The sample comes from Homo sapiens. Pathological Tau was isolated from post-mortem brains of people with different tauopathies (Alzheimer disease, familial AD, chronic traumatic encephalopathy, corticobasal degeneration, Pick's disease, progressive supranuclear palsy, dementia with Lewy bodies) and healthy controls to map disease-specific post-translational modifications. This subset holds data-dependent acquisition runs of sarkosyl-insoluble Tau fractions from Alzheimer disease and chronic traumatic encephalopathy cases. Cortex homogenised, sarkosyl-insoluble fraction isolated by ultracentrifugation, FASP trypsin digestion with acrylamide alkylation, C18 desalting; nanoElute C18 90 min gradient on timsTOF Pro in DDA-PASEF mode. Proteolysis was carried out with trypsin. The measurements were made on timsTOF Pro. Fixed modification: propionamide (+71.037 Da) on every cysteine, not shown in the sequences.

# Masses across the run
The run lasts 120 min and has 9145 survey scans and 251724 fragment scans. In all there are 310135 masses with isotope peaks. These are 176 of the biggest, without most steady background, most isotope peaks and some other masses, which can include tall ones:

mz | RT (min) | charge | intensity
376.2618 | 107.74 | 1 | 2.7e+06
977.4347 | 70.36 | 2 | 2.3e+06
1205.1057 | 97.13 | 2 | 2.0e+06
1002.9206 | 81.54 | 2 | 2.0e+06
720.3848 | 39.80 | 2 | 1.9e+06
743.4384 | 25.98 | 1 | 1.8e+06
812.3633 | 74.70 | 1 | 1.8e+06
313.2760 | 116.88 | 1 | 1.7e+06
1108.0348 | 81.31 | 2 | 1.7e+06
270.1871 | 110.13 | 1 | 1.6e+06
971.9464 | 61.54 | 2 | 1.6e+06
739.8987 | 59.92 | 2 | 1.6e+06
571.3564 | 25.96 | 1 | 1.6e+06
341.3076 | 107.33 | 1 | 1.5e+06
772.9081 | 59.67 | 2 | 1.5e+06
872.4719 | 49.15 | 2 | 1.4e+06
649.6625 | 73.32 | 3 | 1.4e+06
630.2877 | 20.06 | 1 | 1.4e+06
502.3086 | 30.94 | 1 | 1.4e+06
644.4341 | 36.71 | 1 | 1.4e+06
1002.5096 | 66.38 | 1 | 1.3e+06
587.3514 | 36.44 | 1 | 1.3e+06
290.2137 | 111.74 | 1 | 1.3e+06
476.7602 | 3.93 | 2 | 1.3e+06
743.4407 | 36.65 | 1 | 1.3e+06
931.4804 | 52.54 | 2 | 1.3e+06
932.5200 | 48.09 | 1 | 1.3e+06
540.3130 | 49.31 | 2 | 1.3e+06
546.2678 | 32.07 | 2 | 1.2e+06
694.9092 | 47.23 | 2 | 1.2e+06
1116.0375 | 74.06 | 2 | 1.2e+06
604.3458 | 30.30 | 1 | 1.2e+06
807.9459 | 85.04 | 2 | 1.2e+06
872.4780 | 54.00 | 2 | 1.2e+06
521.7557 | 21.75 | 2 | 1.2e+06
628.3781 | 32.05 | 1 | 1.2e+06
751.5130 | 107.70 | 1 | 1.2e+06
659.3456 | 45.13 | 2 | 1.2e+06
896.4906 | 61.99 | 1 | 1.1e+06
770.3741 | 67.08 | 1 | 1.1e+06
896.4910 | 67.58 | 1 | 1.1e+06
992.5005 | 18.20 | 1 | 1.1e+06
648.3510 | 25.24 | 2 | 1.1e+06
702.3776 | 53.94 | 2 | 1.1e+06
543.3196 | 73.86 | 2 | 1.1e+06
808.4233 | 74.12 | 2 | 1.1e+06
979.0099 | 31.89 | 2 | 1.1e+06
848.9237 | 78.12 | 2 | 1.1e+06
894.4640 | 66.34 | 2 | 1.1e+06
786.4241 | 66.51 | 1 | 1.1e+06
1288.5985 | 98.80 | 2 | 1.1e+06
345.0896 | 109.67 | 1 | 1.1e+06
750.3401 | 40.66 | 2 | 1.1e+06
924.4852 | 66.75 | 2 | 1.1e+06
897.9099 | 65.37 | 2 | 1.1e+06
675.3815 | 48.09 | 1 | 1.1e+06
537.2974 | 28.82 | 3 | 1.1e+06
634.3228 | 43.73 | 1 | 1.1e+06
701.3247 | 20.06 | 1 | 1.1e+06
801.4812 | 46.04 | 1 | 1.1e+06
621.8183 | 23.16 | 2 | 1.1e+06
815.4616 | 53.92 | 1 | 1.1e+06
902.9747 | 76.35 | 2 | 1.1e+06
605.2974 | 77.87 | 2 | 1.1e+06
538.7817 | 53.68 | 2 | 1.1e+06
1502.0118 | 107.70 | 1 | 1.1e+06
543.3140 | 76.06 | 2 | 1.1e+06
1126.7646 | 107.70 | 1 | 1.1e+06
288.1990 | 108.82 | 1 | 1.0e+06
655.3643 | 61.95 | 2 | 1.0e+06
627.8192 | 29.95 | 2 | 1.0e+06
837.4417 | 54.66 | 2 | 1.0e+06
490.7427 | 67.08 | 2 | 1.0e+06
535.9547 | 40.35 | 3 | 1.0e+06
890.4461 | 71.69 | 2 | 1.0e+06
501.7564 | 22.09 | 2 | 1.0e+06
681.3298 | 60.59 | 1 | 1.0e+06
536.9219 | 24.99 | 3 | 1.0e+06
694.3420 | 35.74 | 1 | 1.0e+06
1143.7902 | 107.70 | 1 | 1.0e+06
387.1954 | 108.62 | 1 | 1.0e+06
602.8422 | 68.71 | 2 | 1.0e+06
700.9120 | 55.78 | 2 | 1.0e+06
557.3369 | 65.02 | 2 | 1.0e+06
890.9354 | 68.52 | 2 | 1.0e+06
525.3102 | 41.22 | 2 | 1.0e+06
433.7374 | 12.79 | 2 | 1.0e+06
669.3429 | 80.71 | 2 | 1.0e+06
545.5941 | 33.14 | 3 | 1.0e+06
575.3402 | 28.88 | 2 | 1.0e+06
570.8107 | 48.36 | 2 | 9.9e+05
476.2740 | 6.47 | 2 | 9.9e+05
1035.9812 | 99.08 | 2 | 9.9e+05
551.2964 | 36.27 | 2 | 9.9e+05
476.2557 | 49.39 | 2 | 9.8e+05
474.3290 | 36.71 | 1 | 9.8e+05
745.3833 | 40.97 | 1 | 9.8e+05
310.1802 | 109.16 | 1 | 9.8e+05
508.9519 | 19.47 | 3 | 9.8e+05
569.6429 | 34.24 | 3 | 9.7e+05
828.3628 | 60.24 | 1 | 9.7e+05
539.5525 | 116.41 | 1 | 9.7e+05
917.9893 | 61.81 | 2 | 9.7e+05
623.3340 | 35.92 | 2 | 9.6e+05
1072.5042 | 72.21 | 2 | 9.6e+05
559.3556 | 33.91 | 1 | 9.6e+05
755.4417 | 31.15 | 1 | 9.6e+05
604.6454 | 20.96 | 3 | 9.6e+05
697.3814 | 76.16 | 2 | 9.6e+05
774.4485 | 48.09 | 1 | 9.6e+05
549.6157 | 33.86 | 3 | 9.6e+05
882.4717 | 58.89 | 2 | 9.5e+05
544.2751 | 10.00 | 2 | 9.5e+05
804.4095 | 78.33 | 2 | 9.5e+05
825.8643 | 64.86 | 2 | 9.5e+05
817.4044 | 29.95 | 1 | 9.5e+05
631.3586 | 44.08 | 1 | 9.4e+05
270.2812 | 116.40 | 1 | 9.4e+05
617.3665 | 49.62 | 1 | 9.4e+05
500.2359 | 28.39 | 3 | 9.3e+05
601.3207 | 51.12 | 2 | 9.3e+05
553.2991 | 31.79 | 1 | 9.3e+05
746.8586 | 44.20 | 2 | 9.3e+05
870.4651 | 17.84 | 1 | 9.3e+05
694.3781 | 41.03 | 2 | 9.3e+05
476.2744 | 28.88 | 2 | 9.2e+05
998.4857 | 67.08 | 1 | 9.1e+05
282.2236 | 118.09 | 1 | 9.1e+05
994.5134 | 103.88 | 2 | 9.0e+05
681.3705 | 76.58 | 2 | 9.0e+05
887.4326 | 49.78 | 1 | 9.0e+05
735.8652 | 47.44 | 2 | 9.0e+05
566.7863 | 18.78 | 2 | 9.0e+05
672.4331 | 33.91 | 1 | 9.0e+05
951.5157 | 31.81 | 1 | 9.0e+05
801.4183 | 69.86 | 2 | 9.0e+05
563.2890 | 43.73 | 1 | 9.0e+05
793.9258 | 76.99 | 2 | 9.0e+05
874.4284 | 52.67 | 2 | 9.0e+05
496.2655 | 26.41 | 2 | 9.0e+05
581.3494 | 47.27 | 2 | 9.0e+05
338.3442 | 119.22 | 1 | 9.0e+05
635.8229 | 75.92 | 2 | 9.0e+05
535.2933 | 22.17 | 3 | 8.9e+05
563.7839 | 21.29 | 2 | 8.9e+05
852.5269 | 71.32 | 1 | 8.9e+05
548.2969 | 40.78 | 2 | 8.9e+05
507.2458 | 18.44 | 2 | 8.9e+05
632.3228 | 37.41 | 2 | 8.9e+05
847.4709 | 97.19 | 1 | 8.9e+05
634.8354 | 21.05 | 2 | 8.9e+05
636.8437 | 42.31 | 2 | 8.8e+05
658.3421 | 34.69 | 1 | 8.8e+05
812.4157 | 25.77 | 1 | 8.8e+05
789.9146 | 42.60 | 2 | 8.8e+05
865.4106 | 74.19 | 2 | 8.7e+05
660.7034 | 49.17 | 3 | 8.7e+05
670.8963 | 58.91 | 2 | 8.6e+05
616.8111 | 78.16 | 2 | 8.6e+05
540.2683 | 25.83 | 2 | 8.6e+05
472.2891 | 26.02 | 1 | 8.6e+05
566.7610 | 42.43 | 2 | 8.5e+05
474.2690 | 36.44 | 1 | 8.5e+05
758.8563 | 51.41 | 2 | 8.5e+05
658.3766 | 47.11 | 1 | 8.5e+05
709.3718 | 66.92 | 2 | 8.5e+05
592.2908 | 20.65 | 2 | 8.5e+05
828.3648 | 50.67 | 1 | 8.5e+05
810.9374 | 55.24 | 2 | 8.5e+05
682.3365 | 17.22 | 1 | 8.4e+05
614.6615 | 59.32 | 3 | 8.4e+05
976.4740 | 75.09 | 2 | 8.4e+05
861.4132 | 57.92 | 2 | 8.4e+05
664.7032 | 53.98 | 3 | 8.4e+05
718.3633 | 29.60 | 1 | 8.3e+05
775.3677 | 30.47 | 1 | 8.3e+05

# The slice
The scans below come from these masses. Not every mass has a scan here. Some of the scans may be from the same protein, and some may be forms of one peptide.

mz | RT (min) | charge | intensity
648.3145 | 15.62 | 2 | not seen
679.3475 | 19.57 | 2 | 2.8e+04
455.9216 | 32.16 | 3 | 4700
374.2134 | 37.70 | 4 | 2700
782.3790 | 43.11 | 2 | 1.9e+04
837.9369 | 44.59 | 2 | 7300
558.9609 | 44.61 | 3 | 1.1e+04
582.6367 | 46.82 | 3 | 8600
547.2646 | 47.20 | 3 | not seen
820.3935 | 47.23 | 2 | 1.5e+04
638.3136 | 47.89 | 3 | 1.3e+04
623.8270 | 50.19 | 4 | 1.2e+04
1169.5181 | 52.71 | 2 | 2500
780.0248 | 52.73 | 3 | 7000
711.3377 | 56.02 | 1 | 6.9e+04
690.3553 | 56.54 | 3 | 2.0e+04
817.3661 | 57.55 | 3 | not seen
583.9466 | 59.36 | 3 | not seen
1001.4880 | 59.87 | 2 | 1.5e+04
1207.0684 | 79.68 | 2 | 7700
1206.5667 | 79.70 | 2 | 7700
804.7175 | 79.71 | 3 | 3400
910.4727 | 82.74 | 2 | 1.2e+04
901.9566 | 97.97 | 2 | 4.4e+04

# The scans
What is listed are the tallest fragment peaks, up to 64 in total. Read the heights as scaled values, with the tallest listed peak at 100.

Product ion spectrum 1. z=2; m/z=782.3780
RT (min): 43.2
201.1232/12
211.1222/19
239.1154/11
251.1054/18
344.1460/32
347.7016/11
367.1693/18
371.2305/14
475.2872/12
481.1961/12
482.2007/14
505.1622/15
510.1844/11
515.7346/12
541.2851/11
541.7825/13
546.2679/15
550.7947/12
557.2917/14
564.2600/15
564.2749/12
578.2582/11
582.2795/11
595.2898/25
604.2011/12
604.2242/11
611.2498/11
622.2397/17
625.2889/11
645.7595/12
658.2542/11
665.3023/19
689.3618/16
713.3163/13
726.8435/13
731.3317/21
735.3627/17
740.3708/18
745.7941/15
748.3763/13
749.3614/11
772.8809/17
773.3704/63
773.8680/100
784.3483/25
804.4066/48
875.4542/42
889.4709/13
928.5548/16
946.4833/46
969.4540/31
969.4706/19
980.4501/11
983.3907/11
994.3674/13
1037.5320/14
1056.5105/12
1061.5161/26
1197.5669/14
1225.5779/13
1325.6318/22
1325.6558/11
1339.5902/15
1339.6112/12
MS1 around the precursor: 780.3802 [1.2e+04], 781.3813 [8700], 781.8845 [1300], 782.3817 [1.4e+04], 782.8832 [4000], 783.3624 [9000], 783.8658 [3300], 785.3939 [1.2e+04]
Assignment: HTQDLSFLSSSADR
Probability: 60%
Alternatives: none in contention
Source protein: WD repeat-containing protein 47 (WDR47, O94967), if the peptide is right
Identified fragments: 735.3627 is y7 | 969.4706 is y9 | 541.7825 is y10^2 | 1197.5669 is y11 | 1325.6318 is y12 | 239.1154 is b2 | 367.1693 is b3 | 482.2007 is b4 | 595.2898 is b5 | 578.2582 is b5-17 | 211.1222 is a2 | 773.3704 is p-18^2 | 773.8680 is p-17^2

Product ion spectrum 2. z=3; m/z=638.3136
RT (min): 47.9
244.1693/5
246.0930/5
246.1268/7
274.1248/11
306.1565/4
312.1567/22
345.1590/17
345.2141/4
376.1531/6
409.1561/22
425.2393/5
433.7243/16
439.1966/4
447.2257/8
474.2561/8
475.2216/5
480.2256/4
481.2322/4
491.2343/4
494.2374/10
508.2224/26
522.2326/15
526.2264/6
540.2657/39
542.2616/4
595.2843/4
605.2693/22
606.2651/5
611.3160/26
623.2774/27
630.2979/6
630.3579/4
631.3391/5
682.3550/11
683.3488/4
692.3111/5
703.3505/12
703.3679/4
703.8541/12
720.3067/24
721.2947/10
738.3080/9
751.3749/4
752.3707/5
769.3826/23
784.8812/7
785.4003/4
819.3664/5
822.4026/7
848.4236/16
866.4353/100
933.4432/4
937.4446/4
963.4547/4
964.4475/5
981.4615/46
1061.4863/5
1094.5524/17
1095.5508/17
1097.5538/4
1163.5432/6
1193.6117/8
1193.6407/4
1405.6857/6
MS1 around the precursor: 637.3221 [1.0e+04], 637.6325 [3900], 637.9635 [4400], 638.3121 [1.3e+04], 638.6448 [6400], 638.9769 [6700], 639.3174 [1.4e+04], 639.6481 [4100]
Assignment: VCAYPDVIDPSAHETPK
Probability: 99%
Alternatives: none in contention
Source protein: WD repeat-containing protein 47 (WDR47, O94967)
Identified fragments: 244.1693 is y2 | 345.2141 is y3 | 474.2561 is y4 | 611.3160 is y5 | 306.1565 is y5^2 | 682.3550 is y6 | 769.3826 is y7 | 866.4353 is y8 | 433.7243 is y8^2 | 981.4615 is y9 | 491.2343 is y9^2 | 1094.5524 is y10 | 1193.6117 is y11 | 1405.6857 is y13 | 703.3505 is y13^2 | 784.8812 is y14^2 | 274.1248 is b2 | 345.1590 is b3 | 508.2224 is b4 | 605.2693 is b5 | 720.3067 is b6 | 819.3664 is b7 | 751.3749 is y7-18 | 752.3707 is y7-17 | 848.4236 is y8-18 | 963.4547 is y9-18 | 964.4475 is y9-17 | 246.1268 is a2 | 480.2256 is a4 | 692.3111 is a6 | 312.1567 is int PDV | 376.1531 is int YPD | 409.1561 is int CAY | 425.2393 is int PDVI | 439.1966 is int AHET | 475.2216 is int YPDV | 522.2326 is int PSAHE | 540.2657 is int PDVID | 623.2774 is int PSAHET | 703.8541 is y13^2+i | 1095.5508 is y10+i

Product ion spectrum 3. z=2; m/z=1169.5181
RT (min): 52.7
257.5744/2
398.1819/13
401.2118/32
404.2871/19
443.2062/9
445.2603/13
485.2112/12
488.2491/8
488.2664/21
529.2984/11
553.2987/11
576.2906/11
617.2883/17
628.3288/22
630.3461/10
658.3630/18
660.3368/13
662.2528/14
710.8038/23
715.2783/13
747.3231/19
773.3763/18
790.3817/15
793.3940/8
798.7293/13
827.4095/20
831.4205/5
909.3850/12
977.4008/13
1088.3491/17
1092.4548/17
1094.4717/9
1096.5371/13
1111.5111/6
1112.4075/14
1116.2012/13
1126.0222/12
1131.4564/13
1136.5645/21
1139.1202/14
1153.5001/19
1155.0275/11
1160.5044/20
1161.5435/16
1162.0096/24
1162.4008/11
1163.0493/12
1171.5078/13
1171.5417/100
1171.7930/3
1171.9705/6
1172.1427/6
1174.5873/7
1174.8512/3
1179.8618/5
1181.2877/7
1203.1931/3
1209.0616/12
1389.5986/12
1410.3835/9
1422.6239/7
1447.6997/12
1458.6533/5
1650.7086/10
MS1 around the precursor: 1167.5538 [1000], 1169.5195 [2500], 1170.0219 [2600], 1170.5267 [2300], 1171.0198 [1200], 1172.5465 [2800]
Assignment: SLMLENTECHSIYEESPER
Probability: 90%
Alternatives: none in contention
Source protein: WD repeat-containing protein 47 (WDR47, O94967)
Identified fragments: 401.2118 is y3 | 488.2491 is y4 | 617.2883 is y5 | 909.3850 is y7 | 710.8038 is y11^2 | 1650.7086 is y13 | 1126.0222 is y18^2 | 1092.4548 is b9 | 1160.5044 is p-18^2

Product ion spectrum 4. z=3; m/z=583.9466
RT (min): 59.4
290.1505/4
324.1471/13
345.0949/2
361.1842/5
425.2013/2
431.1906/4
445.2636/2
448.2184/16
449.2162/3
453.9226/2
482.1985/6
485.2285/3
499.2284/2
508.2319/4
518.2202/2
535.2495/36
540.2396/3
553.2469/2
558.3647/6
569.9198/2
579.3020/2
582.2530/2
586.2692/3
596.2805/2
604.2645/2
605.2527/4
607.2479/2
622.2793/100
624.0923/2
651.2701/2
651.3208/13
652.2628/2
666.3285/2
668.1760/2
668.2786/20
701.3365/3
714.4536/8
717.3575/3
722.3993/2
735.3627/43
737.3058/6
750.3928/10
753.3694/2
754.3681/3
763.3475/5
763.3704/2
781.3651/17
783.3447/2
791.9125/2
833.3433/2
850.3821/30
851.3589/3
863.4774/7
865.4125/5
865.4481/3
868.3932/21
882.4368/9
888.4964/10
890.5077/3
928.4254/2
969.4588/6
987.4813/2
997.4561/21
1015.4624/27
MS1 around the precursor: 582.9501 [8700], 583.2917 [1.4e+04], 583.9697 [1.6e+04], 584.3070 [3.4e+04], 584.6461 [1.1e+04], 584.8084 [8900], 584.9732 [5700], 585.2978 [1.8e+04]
Assignment: WHTQDLSFLSSSADR
Probability: 95%
Alternatives: none in contention
Source protein: WD repeat-containing protein 47 (WDR47, O94967)
Identified fragments: 290.1505 is y2 | 361.1842 is y3 | 448.2184 is y4 | 535.2495 is y5 | 622.2793 is y6 | 735.3627 is y7 | 882.4368 is y8 | 969.4588 is y9 | 485.2285 is y9^2 | 324.1471 is b2 | 425.2013 is b3 | 553.2469 is b4 | 668.2786 is b5 | 781.3651 is b6 | 868.3932 is b7 | 1015.4624 is b8 | 508.2319 is b8^2 | 431.1906 is y4-17 | 518.2202 is y5-17 | 604.2645 is y6-18 | 605.2527 is y6-17 | 717.3575 is y7-18 | 865.4125 is y8-17 | 763.3475 is b6-18 | 850.3821 is b7-18 | 851.3589 is b7-17 | 997.4561 is b8-18 | 499.2284 is b8-18^2 | 753.3694 is a6 | 482.1985 is int HTQD

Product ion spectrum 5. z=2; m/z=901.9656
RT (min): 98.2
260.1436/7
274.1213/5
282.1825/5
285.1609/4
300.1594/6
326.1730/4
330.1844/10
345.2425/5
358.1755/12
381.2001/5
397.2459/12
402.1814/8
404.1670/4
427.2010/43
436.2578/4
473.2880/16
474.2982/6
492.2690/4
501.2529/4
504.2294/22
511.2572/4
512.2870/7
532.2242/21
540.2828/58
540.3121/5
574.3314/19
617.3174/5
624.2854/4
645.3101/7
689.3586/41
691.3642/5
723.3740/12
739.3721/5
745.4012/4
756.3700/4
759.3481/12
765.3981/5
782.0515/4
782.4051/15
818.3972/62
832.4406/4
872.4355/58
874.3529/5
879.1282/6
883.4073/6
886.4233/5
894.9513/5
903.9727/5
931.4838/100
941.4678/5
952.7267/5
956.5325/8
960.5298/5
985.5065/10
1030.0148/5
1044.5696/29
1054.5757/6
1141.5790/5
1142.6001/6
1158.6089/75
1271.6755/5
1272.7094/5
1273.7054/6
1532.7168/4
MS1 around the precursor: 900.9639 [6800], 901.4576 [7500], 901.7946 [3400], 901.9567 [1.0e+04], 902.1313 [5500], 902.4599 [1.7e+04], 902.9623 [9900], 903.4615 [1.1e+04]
Assignment: [-17.0265]-QFVCINILEDTQAVR
Probability: 99%
Alternatives: none in contention
Source protein: WD repeat-containing protein 47 (WDR47, O94967)
Identified fragments: 473.2880 is y4 | 574.3314 is y5 | 689.3586 is y6 | 818.3972 is y7 | 931.4838 is y8 | 1044.5696 is y9 | 1158.6089 is y10 | 723.3740 is y12^2 | 358.1755 is b3 | 532.2242 is b4 | 645.3101 is b5 | 759.3481 is b6 | 872.4355 is b7 | 985.5065 is b8 | 1141.5790 is y10-17 | 330.1844 is a3 | 504.2294 is a4 | 274.1213 is int VC | 402.1814 is int CIN

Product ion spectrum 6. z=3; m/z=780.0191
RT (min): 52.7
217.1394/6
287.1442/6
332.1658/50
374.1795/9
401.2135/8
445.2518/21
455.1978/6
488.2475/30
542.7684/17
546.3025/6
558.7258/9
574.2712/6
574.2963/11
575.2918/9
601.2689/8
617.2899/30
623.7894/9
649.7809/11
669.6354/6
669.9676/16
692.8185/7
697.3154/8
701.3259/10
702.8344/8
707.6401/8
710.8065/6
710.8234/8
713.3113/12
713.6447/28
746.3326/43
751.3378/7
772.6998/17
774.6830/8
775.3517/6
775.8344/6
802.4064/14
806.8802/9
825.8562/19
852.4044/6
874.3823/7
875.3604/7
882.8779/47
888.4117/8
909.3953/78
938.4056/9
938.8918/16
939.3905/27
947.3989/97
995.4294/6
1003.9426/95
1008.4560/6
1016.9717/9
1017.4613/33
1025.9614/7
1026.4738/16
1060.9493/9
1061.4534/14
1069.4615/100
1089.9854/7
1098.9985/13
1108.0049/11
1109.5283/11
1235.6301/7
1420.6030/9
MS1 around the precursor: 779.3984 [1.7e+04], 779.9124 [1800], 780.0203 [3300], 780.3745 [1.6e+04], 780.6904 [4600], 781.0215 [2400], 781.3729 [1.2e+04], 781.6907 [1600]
Same neutral mass as scan 3, in a different charge state and at about the same time. The peaks in common include that scan's y3, y4, y5, y7 and y11^2.
Assignment: SLMLENTECHSIYEESPER
Probability: 99%
Alternatives: none in contention
Source protein: WD repeat-containing protein 47 (WDR47, O94967)
Identified fragments: 401.2135 is y3 | 488.2475 is y4 | 617.2899 is y5 | 746.3326 is y6 | 909.3953 is y7 | 455.1978 is y7^2 | 623.7894 is y10^2 | 1420.6030 is y11 | 710.8065 is y11^2 | 825.8562 is y13^2 | 882.8779 is y14^2 | 947.3989 is y15^2 | 1003.9426 is y16^2 | 669.6354 is y16^3 | 1069.4615 is y17^2 | 713.3113 is y17^3 | 332.1658 is b3 | 445.2518 is b4 | 574.2963 is b5 | 938.8918 is y15-17^2 | 995.4294 is y16-17^2 | 1060.9493 is y17-17^2 | 649.7809 is b11-18^2 | 713.6447 is y17^3+i | 939.3905 is y15-17^2+i | 1061.4534 is y17-17^2+i

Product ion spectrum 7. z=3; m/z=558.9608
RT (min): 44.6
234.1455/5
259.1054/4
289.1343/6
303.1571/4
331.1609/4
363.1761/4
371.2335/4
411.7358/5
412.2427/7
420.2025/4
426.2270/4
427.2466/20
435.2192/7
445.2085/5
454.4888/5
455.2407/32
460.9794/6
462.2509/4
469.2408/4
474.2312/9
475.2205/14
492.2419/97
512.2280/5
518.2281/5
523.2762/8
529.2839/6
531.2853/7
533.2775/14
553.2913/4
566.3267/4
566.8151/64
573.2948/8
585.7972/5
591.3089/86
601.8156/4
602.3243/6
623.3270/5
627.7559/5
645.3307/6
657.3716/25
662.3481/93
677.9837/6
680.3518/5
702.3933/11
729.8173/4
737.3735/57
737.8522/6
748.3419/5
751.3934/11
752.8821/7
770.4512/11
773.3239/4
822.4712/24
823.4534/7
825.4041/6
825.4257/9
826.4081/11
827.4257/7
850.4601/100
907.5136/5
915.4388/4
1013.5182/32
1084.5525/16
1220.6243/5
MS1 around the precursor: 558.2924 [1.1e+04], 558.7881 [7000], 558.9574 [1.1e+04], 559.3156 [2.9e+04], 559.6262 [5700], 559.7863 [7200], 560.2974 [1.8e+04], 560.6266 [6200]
Assignment: VAFHPAGGLYAVGSNSK
Probability: 99%
Alternatives: none in contention
Source protein: WD repeat-containing protein 47 (WDR47, O94967)
Identified fragments: 234.1455 is y2 | 435.2192 is y4 | 492.2419 is y5 | 591.3089 is y6 | 662.3481 is y7 | 825.4041 is y8 | 1220.6243 is y13 | 752.8821 is y15^2 | 455.2407 is b4 | 623.3270 is b6 | 680.3518 is b7 | 737.3735 is b8 | 850.4601 is b9 | 1013.5182 is b10 | 1084.5525 is b11 | 331.1609 is y3-17 | 474.2312 is y5-18 | 475.2205 is y5-17 | 573.2948 is y6-18 | 601.8156 is y13-18^2 | 427.2466 is a4 | 259.1054 is int GSN | 363.1761 is int HPAG

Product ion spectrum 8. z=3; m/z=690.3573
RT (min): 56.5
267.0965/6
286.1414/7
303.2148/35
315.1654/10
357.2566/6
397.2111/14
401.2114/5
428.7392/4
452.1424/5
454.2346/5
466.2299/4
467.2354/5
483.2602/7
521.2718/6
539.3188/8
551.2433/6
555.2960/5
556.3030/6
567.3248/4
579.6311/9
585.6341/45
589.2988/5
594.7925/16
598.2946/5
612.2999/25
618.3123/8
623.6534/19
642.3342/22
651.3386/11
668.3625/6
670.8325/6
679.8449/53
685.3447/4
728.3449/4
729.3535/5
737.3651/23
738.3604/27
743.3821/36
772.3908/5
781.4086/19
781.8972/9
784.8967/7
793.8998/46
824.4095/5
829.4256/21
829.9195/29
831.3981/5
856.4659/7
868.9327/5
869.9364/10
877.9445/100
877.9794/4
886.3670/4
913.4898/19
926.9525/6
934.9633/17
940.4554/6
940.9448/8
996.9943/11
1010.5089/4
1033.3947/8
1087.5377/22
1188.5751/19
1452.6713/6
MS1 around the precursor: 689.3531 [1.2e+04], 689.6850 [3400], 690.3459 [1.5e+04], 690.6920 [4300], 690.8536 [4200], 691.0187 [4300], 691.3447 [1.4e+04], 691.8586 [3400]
Assignment: SLNPALDGLTCGLTSHDKR
Probability: 99%
Alternatives: none in contention
Source protein: WD repeat-containing protein 47 (WDR47, O94967)
Identified fragments: 303.2148 is y2 | 555.2960 is y4 | 642.3342 is y5 | 743.3821 is y6 | 856.4659 is y7 | 428.7392 is y7^2 | 913.4898 is y8 | 1087.5377 is y9 | 1188.5751 is y10 | 594.7925 is y10^2 | 651.3386 is y11^2 | 679.8449 is y12^2 | 737.3651 is y13^2 | 793.8998 is y14^2 | 829.4256 is y15^2 | 877.9445 is y16^2 | 585.6341 is y16^3 | 934.9633 is y17^2 | 623.6534 is y17^3 | 315.1654 is b3 | 483.2602 is b5 | 401.2114 is y3-17 | 670.8325 is y12-18^2 | 728.3449 is y13-18^2 | 784.8967 is y14-18^2 | 868.9327 is y16-18^2 | 466.2299 is b5-17 | 286.1414 is int LDG | 397.2111 is int PALD | 454.2346 is int PALDG

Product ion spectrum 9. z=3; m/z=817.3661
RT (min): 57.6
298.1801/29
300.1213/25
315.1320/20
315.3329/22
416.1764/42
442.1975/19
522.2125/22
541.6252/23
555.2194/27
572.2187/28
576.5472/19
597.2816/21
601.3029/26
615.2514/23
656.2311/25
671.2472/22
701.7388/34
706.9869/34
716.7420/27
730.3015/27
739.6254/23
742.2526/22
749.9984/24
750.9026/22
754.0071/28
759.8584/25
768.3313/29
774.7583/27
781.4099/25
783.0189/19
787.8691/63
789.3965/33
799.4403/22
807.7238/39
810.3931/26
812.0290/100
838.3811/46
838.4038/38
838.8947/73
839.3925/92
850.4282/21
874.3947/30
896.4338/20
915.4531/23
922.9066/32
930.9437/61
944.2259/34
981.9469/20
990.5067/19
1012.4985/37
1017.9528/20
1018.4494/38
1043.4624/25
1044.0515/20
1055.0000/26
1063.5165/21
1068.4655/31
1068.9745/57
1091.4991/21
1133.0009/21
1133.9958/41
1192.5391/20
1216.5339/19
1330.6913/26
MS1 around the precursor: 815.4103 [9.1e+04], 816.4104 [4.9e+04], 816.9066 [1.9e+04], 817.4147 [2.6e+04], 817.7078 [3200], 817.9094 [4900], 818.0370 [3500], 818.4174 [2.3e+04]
Assignment: NAETCNATGPDLEFSMHDGTIR
Probability: 90%
Alternatives: none in contention
Source protein: WD repeat-containing protein 47 (WDR47, O94967)
Identified fragments: 1063.5165 is y9 | 1192.5391 is y10 | 787.8691 is y14^2 | 838.3811 is y15^2 | 930.9437 is y17^2 | 1017.9528 is y18^2 | 1068.4655 is y19^2 | 1133.0009 is y20^2 | 315.1320 is b3 | 416.1764 is b4 | 572.2187 is b5-18 | 1018.4494 is y18^2+i | 1068.9745 is y19^2+i

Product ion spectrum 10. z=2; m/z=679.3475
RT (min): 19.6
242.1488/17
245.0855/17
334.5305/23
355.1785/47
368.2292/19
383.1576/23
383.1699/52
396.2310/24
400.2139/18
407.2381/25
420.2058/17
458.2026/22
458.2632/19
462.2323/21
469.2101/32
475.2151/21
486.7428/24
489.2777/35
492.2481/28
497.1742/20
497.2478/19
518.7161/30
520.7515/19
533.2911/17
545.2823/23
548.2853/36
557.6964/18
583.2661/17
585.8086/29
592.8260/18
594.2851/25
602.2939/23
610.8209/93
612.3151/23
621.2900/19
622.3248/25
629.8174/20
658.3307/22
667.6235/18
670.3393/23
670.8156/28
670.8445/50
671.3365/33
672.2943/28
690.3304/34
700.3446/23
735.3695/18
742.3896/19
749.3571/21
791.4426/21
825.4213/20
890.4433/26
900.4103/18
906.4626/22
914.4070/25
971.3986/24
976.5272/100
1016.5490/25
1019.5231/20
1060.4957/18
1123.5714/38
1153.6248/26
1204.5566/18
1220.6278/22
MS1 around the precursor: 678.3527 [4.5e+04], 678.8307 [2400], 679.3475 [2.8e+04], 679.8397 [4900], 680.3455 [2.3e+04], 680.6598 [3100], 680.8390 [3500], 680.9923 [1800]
Against scan 7, the neutral mass is about 317.18 Da lighter. Shared peaks include that scan's y5, y8 and y13. Shifted by that mass: that scan's b9 to 533.2911 (b6 here).
Assignment: HPAGGLYAVGSNSK
Probability: 60%
Alternatives: none in contention
Source protein: WD repeat-containing protein 47 (WDR47, O94967), if the peptide is right
Identified fragments: 492.2481 is y5 | 825.4213 is y8 | 1123.5714 is y12 | 1220.6278 is y13 | 610.8209 is y13^2 | 420.2058 is b5 | 533.2911 is b6 | 462.2323 is b10^2 | 475.2151 is y5-17 | 602.2939 is y13-17^2 | 670.3393 is p-18^2 | 670.8445 is p-17^2 | 396.2310 is int PAGGL

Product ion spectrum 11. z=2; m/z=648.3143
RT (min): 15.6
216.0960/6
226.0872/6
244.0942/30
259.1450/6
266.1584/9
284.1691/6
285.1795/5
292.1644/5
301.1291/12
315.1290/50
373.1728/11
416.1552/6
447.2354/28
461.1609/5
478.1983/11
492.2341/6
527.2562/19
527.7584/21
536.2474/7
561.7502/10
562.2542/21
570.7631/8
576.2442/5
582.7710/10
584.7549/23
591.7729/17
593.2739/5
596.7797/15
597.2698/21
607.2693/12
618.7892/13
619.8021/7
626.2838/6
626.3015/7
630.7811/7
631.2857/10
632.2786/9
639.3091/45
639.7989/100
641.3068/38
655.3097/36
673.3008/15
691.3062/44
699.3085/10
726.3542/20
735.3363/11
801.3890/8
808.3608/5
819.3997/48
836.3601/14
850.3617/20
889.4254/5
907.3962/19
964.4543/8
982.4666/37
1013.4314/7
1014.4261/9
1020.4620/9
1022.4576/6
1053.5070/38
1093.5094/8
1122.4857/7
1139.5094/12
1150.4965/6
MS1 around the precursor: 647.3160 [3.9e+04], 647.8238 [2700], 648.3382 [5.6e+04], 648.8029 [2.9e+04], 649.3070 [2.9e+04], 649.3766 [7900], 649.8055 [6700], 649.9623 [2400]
Assignment: RPQSADAYMTR
Probability: 99%
Alternatives: none in contention
Source protein: WD repeat-containing protein 47 (WDR47, O94967)
Identified fragments: 641.3068 is y5 | 1139.5094 is y10 | 655.3097 is b6 | 726.3542 is b7 | 889.4254 is b8 | 1020.4620 is b9 | 259.1450 is y2-17 | 1122.4857 is y10-17 | 561.7502 is y10-17^2 | 639.3091 is p-18^2 | 639.7989 is p-17^2

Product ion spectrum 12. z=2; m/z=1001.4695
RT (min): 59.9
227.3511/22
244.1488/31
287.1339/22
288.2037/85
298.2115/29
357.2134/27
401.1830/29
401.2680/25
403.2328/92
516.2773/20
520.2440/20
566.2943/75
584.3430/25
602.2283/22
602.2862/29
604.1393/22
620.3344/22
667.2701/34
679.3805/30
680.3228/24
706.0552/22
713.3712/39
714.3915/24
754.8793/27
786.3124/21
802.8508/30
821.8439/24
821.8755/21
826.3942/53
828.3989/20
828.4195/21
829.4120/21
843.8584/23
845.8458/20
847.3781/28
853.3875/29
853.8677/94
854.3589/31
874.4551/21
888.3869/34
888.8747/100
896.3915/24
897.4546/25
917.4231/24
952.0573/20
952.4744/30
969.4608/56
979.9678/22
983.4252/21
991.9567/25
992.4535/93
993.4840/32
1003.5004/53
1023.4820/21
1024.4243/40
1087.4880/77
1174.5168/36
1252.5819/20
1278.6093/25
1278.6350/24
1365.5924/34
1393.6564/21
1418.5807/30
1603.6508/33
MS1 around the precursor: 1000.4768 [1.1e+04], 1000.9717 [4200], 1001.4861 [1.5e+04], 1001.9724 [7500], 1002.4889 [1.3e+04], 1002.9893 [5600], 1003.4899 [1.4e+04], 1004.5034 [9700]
Assignment: LLATGQEDSSCM[+15.9949]LYDIR
Probability: 99%
Alternatives: none in contention
Source protein: WD repeat-containing protein 47 (WDR47, O94967)
Identified fragments: 288.2037 is y2 | 403.2328 is y3 | 566.2943 is y4 | 679.3805 is y5 | 1087.4880 is y8 | 1174.5168 is y9 | 1418.5807 is y11 | 1603.6508 is y13 | 888.3869 is y15^2 | 298.2115 is b3 | 584.3430 is b6 | 713.3712 is b7 | 828.4195 is b8 | 983.4252 is y7-17 | 843.8584 is y14-18^2 | 992.4535 is p-18^2 | 287.1339 is int TGQ

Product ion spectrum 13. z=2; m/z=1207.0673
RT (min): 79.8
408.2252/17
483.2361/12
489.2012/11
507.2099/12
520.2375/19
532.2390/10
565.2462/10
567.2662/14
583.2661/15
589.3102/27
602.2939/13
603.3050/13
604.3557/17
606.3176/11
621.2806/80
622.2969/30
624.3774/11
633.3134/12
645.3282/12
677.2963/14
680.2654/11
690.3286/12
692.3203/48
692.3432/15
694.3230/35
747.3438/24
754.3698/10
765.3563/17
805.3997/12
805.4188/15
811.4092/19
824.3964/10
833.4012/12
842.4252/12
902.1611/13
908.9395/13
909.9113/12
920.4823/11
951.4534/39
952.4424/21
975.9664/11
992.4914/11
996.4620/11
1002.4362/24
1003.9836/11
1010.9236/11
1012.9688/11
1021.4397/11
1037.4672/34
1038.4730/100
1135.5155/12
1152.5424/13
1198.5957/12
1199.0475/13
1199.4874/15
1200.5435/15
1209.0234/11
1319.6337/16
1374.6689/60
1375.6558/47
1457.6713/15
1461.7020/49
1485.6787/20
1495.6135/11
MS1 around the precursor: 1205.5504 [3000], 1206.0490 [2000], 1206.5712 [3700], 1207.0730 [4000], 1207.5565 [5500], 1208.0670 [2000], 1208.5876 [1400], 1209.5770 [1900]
Assignment: GSIYCVAWSPCGQLLATGSNDK selected as M+1
Probability: 90%
Alternatives: none in contention
Source protein: WD repeat-containing protein 47 (WDR47, O94967)
Identified fragments: 520.2375 is y5 | 621.2806 is y6 | 692.3203 is y7 | 805.3997 is y8 | 1374.6689 is y13 | 1461.7020 is y14 | 824.3964 is y15^2 | 996.4620 is y18^2 | 694.3230 is b6 | 765.3563 is b7 | 951.4534 is b8 | 1038.4730 is b9 | 1135.5155 is b10 | 747.3438 is b7-18

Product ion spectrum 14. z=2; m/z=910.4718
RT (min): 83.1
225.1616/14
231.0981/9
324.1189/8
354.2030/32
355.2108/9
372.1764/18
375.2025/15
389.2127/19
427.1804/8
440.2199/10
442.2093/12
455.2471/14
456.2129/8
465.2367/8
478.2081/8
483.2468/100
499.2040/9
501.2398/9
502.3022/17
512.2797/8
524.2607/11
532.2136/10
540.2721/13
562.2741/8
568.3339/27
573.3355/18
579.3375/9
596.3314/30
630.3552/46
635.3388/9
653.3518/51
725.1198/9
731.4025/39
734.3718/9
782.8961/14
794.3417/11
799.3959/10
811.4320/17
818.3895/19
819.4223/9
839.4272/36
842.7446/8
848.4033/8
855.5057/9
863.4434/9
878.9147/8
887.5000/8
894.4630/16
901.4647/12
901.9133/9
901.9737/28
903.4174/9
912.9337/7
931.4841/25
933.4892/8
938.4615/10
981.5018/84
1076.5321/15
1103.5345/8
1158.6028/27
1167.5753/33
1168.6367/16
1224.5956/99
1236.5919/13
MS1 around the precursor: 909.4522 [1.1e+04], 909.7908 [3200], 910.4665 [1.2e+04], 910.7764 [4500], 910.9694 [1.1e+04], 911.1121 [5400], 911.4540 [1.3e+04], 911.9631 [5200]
Compared with scan 5, this peptide measures about 17.01 Da heavier. The peaks in common include that scan's y7, y8 and y10.
Assignment: QFVCINILEDTQAVR
Probability: 90%
Alternatives: none in contention
Source protein: WD repeat-containing protein 47 (WDR47, O94967)
Identified fragments: 818.3895 is y7 | 931.4841 is y8 | 1158.6028 is y10 | 375.2025 is b3 | 532.2136 is b4-17 | 901.4647 is p-18^2 | 901.9737 is p-17^2

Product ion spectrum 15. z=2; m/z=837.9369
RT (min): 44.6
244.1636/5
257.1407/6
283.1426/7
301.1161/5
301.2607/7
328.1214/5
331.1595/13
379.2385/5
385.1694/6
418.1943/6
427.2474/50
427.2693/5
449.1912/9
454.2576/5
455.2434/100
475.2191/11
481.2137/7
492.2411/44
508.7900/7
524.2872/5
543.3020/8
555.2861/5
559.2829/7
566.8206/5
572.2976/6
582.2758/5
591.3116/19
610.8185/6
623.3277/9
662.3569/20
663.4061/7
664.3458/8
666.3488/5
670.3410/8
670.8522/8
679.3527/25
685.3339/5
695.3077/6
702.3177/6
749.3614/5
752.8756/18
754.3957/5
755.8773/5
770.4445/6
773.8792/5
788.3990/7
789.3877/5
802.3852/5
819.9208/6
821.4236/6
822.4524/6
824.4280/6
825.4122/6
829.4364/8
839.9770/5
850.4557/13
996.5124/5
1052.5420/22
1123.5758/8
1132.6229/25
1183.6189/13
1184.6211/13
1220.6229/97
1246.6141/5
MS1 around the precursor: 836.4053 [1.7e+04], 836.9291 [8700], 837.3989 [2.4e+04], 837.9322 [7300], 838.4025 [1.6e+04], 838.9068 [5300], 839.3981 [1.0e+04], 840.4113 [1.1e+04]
Same neutral mass as scan 7, at another charge and at about the same time. Shared peaks include scan 7's b6, b9, y5, y6, y7, y8, y13 and y15^2.
Assignment: VAFHPAGGLYAVGSNSK
Probability: 99%
Alternatives: none in contention
Source protein: WD repeat-containing protein 47 (WDR47, O94967)
Identified fragments: 492.2411 is y5 | 591.3116 is y6 | 662.3569 is y7 | 825.4122 is y8 | 1052.5420 is y11 | 1123.5758 is y12 | 1220.6229 is y13 | 610.8185 is y13^2 | 679.3527 is y14^2 | 752.8756 is y15^2 | 788.3990 is y16^2 | 455.2434 is b4 | 623.3277 is b6 | 850.4557 is b9 | 1183.6189 is b12 | 664.3458 is b14^2 | 331.1595 is y3-17 | 418.1943 is y4-17 | 475.2191 is y5-17 | 670.3410 is y14-18^2 | 755.8773 is b16-18^2 | 427.2474 is a4 | 829.4364 is p-17^2 | 283.1426 is int PAGG | 1184.6211 is b12+i

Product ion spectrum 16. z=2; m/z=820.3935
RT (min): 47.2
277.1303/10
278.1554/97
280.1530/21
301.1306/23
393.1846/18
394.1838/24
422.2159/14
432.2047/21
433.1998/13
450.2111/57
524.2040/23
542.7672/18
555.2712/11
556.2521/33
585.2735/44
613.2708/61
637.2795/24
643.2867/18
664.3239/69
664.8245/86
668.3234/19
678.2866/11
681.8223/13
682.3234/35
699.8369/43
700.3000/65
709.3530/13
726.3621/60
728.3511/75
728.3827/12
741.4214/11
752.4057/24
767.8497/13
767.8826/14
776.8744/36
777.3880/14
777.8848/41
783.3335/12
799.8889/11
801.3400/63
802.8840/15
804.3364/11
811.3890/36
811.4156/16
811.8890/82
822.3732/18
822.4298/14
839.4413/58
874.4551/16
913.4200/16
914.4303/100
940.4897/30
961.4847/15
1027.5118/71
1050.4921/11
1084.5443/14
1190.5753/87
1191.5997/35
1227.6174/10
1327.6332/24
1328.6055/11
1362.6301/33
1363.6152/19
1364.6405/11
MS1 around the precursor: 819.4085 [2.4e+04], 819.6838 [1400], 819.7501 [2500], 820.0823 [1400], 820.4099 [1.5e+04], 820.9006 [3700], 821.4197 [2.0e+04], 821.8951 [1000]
Assignment: SPGAHYLLTGSYDMK
Probability: 99%
Alternatives: none in contention
Source protein: WD repeat-containing protein 47 (WDR47, O94967)
Identified fragments: 278.1554 is y2 | 393.1846 is y3 | 556.2521 is y4 | 643.2867 is y5 | 700.3000 is y6 | 801.3400 is y7 | 914.4303 is y8 | 1027.5118 is y9 | 1190.5753 is y10 | 1327.6332 is y11 | 664.3239 is y11^2 | 699.8369 is y12^2 | 728.3511 is y13^2 | 776.8744 is y14^2 | 450.2111 is b5 | 613.2708 is b6 | 726.3621 is b7 | 839.4413 is b8 | 940.4897 is b9 | 1084.5443 is b11 | 542.7672 is b11^2 | 1362.6301 is b13 | 681.8223 is b13^2 | 783.3335 is y7-18 | 767.8826 is y14-18^2 | 432.2047 is b5-18 | 422.2159 is a5 | 811.3890 is p-18^2 | 811.8890 is p-17^2 | 301.1306 is int HY | 664.8245 is y11^2+i

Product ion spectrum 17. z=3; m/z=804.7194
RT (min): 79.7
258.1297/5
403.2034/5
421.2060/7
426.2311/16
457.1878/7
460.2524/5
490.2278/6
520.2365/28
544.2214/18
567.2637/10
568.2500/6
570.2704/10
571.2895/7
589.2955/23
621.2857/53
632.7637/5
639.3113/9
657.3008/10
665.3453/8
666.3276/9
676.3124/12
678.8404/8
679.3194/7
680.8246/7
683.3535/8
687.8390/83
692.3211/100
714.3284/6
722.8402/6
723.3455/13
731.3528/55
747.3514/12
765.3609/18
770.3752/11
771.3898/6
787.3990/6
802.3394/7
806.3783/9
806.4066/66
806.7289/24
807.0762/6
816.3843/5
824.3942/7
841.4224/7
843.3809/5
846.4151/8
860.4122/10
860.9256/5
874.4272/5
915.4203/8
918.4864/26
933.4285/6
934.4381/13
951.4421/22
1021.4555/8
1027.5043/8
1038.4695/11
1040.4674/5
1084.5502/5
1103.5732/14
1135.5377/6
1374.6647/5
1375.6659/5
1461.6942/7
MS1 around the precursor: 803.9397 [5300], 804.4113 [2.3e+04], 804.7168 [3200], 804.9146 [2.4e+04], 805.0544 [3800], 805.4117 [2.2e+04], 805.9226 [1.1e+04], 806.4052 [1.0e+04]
Assignment: GSIYCVAWSPCGQLLATGSNDK
Probability: 99%
Alternatives: none in contention
Source protein: WD repeat-containing protein 47 (WDR47, O94967)
Identified fragments: 520.2365 is y5 | 621.2857 is y6 | 692.3211 is y7 | 403.2034 is y8^2 | 918.4864 is y9 | 1103.5732 is y11 | 639.3113 is y12^2 | 1374.6647 is y13 | 687.8390 is y13^2 | 1461.6942 is y14 | 731.3528 is y14^2 | 824.3942 is y15^2 | 421.2060 is b4 | 765.3609 is b7 | 951.4421 is b8 | 1038.4695 is b9 | 1135.5377 is b10 | 787.3990 is y8-18 | 678.8404 is y13-18^2 | 679.3194 is y13-17^2 | 722.8402 is y14-17^2 | 676.3124 is b6-18 | 747.3514 is b7-18 | 933.4285 is b8-18 | 457.1878 is int PCGQ | 570.2704 is int PCGQL | 683.3535 is int PCGQLL | 1375.6659 is y13+i

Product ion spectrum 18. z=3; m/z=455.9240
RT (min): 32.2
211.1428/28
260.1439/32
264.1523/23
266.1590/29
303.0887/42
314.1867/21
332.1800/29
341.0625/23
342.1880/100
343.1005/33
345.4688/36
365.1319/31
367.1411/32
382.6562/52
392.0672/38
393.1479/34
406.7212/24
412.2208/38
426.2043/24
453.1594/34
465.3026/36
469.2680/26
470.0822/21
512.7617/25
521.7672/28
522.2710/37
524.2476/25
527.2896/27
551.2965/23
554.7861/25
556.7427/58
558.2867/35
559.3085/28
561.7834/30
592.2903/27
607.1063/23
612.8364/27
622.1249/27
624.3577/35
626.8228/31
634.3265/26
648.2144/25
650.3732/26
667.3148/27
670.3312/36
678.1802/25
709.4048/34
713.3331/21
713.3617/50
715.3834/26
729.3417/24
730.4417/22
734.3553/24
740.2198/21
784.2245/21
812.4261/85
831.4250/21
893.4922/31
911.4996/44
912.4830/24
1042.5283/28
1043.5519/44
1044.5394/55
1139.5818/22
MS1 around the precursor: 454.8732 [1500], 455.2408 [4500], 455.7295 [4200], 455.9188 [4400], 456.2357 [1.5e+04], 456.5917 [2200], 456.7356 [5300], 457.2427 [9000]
Assignment: LPIMVVGEHKDK
Probability: 99%
Alternatives: none in contention
Source protein: WD repeat-containing protein 47 (WDR47, O94967)
Identified fragments: 527.2896 is y4 | 264.1523 is y4^2 | 713.3617 is y6 | 812.4261 is y7 | 406.7212 is y7^2 | 911.4996 is y8 | 1042.5283 is y9 | 521.7672 is y9^2 | 211.1428 is b2 | 893.4922 is y8-18 | 512.7617 is y9-18^2

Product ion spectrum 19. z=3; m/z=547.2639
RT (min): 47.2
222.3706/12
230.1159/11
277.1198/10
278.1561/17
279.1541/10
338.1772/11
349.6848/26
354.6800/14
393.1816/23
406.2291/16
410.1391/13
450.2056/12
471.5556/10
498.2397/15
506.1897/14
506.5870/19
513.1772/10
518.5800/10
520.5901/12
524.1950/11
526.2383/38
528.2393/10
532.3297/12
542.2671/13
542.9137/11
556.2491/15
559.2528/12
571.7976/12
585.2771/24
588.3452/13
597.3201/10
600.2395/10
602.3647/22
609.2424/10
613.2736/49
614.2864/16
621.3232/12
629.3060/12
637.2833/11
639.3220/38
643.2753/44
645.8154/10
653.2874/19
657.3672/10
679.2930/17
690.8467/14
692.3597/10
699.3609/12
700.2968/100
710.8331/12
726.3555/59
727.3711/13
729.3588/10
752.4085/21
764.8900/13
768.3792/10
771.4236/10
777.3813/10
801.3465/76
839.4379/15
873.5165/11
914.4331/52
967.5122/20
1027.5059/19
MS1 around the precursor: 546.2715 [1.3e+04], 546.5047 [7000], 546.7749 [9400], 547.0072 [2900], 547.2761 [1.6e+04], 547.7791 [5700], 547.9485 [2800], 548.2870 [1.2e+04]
Same neutral mass as scan 16, in a different charge state and at about the same time. Recurring here: that scan's y2, y3, y4, y5, y6, y7, y8 and y9.
Assignment: SPGAHYLLTGSYDMK
Probability: 99%
Alternatives: none in contention
Source protein: WD repeat-containing protein 47 (WDR47, O94967)
Identified fragments: 278.1561 is y2 | 393.1816 is y3 | 556.2491 is y4 | 643.2753 is y5 | 700.2968 is y6 | 801.3465 is y7 | 914.4331 is y8 | 1027.5059 is y9 | 450.2056 is b5 | 613.2736 is b6 | 726.3555 is b7 | 839.4379 is b8 | 690.8467 is y12-18^2 | 354.6800 is b7-18^2 | 585.2771 is a6 | 410.1391 is int YDM | 526.2383 is int PGAHY | 639.3220 is int PGAHYL

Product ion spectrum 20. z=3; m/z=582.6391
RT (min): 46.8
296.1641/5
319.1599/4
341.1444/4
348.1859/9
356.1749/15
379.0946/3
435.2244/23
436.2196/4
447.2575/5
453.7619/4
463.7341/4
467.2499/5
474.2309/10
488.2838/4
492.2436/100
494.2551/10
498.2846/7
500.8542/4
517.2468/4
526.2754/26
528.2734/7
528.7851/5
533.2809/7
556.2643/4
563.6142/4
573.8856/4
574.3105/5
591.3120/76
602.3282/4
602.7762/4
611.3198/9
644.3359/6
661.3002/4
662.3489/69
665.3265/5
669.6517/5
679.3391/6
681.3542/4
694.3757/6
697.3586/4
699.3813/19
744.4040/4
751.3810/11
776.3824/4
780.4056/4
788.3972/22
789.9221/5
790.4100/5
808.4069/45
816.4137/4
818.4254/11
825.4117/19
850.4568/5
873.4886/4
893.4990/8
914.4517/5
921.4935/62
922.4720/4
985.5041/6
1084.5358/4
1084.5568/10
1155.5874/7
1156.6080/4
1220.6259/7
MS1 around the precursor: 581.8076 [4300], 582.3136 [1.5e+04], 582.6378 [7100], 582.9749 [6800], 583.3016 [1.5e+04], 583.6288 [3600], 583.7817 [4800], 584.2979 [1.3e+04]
Compared with scan 7, this peptide measures about 71.03 Da heavier. Recurring here: that scan's y4, y5, y6, y7, y8 and y13. Moved by the same mass: scan 7's b4 to 526.2754 (b5 here), b6 to 694.3757 (b7 here), b7 to 751.3810 (b8 here), b8 to 808.4069 (b9 here), b9 to 921.4935 (b10 here).
Assignment: AVAFHPAGGLYAVGSNSK
Probability: 99%
Alternatives: none in contention
Source protein: WD repeat-containing protein 47 (WDR47, O94967)
Identified fragments: 348.1859 is y3 | 435.2244 is y4 | 492.2436 is y5 | 591.3120 is y6 | 296.1641 is y6^2 | 662.3489 is y7 | 825.4117 is y8 | 1220.6259 is y13 | 679.3391 is y14^2 | 788.3972 is y16^2 | 526.2754 is b5 | 694.3757 is b7 | 751.3810 is b8 | 808.4069 is b9 | 921.4935 is b10 | 1084.5568 is b11 | 1155.5874 is b12 | 474.2309 is y5-18 | 644.3359 is y7-18 | 790.4100 is b9-18 | 498.2846 is a5 | 893.4990 is a10 | 447.2575 is int LYAV

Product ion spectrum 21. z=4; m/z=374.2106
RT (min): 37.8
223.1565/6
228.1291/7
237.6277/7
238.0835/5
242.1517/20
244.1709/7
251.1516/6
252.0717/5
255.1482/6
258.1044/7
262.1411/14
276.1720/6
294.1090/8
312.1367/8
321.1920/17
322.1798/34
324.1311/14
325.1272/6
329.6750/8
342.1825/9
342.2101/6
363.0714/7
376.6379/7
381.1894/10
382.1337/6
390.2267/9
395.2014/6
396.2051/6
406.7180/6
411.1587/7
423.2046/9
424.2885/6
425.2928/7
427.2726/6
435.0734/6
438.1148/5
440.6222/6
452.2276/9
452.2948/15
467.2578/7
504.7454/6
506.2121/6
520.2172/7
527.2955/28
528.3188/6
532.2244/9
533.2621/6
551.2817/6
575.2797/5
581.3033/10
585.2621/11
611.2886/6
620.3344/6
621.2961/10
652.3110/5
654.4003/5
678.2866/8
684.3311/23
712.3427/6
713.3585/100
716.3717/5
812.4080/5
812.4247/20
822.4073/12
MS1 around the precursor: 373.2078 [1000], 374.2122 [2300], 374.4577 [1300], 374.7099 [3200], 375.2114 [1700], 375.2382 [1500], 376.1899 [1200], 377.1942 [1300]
Compared with scan 18, the neutral mass is about 128.06 Da heavier. The peaks in common include that scan's y4, y6, y7 and y7^2.
Assignment: QLPIMVVGEHKDK
Probability: 99%
Alternatives: none in contention
Source protein: WD repeat-containing protein 47 (WDR47, O94967)
Identified fragments: 262.1411 is y2 | 527.2955 is y4 | 713.3585 is y6 | 812.4247 is y7 | 406.7180 is y7^2 | 242.1517 is b2 | 452.2948 is b4 | 255.1482 is y4-18^2 | 321.1920 is b3-18 | 322.1798 is b3-17 | 324.1311 is int GEH | 381.1894 is int HKD | 452.2276 is int GEHK

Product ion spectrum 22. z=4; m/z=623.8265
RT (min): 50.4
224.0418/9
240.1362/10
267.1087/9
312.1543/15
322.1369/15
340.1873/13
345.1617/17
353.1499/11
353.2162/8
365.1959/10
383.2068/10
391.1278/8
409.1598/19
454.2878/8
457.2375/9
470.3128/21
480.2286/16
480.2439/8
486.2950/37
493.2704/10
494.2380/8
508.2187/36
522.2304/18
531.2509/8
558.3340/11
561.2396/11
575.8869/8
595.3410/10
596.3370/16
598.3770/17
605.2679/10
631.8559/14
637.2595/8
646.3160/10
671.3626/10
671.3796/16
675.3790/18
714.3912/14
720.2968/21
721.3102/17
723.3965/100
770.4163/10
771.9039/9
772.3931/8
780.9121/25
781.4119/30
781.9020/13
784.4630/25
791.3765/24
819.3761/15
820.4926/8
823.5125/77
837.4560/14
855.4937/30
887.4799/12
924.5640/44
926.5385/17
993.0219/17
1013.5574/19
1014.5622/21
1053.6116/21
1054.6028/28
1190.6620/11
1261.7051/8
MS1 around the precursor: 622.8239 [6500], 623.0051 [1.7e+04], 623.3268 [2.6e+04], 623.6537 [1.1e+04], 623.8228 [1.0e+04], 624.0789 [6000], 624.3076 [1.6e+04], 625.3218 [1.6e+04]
Compared with scan 2, this peptide measures about 579.36 Da heavier. Shared peaks include that scan's b3, b4, b5, b6 and b7. Moved by the same mass: scan 2's y2 to 823.5125 (y7 here), y3 to 924.5640 (y8 here), y4 to 1053.6116 (y9 here), y5 to 1190.6620 (y10 here), y6 to 1261.7051 (y11 here).
Assignment: VCAYPDVIDPSAHETPKQPVVR
Probability: 99%
Alternatives: none in contention
Source protein: WD repeat-containing protein 47 (WDR47, O94967)
Identified fragments: 470.3128 is y4 | 598.3770 is y5 | 823.5125 is y7 | 924.5640 is y8 | 1053.6116 is y9 | 1190.6620 is y10 | 1261.7051 is y11 | 723.3965 is y13^2 | 780.9121 is y14^2 | 837.4560 is y15^2 | 993.0219 is y18^2 | 345.1617 is b3 | 508.2187 is b4 | 605.2679 is b5 | 720.2968 is b6 | 819.3761 is b7 | 714.3912 is y13-18^2 | 771.9039 is y14-18^2 | 772.3931 is y14-17^2 | 480.2286 is a4 | 791.3765 is a7 | 267.1087 is int HE | 312.1543 is int PDV | 522.2304 is int PSAHE | 781.4119 is y14^2+i

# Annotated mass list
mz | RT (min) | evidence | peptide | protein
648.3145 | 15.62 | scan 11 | RPQSADAYMTR | WDR47
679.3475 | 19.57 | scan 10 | HPAGGLYAVGSNSK (uncertain) | WDR47, if the peptide is right
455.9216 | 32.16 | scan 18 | LPIMVVGEHKDK | WDR47
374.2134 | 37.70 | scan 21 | QLPIMVVGEHKDK | WDR47
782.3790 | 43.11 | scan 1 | HTQDLSFLSSSADR (uncertain) | WDR47, if the peptide is right
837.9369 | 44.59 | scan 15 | VAFHPAGGLYAVGSNSK | WDR47
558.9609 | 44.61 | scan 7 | VAFHPAGGLYAVGSNSK | WDR47
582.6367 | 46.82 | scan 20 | AVAFHPAGGLYAVGSNSK | WDR47
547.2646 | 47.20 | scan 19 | SPGAHYLLTGSYDMK | WDR47
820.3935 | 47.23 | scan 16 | SPGAHYLLTGSYDMK | WDR47
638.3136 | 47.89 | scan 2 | VCAYPDVIDPSAHETPK | WDR47
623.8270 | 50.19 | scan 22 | VCAYPDVIDPSAHETPKQPVVR | WDR47
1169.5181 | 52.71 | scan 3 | SLMLENTECHSIYEESPER | WDR47
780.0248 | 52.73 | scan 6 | SLMLENTECHSIYEESPER | WDR47
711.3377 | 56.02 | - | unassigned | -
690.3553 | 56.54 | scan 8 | SLNPALDGLTCGLTSHDKR | WDR47
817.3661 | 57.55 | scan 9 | NAETCNATGPDLEFSMHDGTIR | WDR47
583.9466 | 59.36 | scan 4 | WHTQDLSFLSSSADR | WDR47
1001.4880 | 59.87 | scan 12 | LLATGQEDSSCM[+15.9949]LYDIR | WDR47
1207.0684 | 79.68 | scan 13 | GSIYCVAWSPCGQLLATGSNDK selected as M+1 | WDR47
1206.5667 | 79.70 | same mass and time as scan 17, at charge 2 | GSIYCVAWSPCGQLLATGSNDK | WDR47
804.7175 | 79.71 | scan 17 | GSIYCVAWSPCGQLLATGSNDK | WDR47
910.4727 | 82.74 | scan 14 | QFVCINILEDTQAVR | WDR47
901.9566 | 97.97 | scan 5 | [-17.0265]-QFVCINILEDTQAVR | WDR47

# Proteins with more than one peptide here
- Scans 2, 3, 4, 5, 6, 7, 8, 9, 11, 12, 13, 14, 15, 16, 17, 18, 19, 20, 21 and 22: 15 peptides of WD repeat-containing protein 47 (WDR47, O94967). These scans cover residues 301-330, 359-377, 596-628, 632-653, 662-683, 691-712, 814-830, 851-865, 878-890 and 896-910 of its 919 residues. Scans 1 and 10 may belong here too.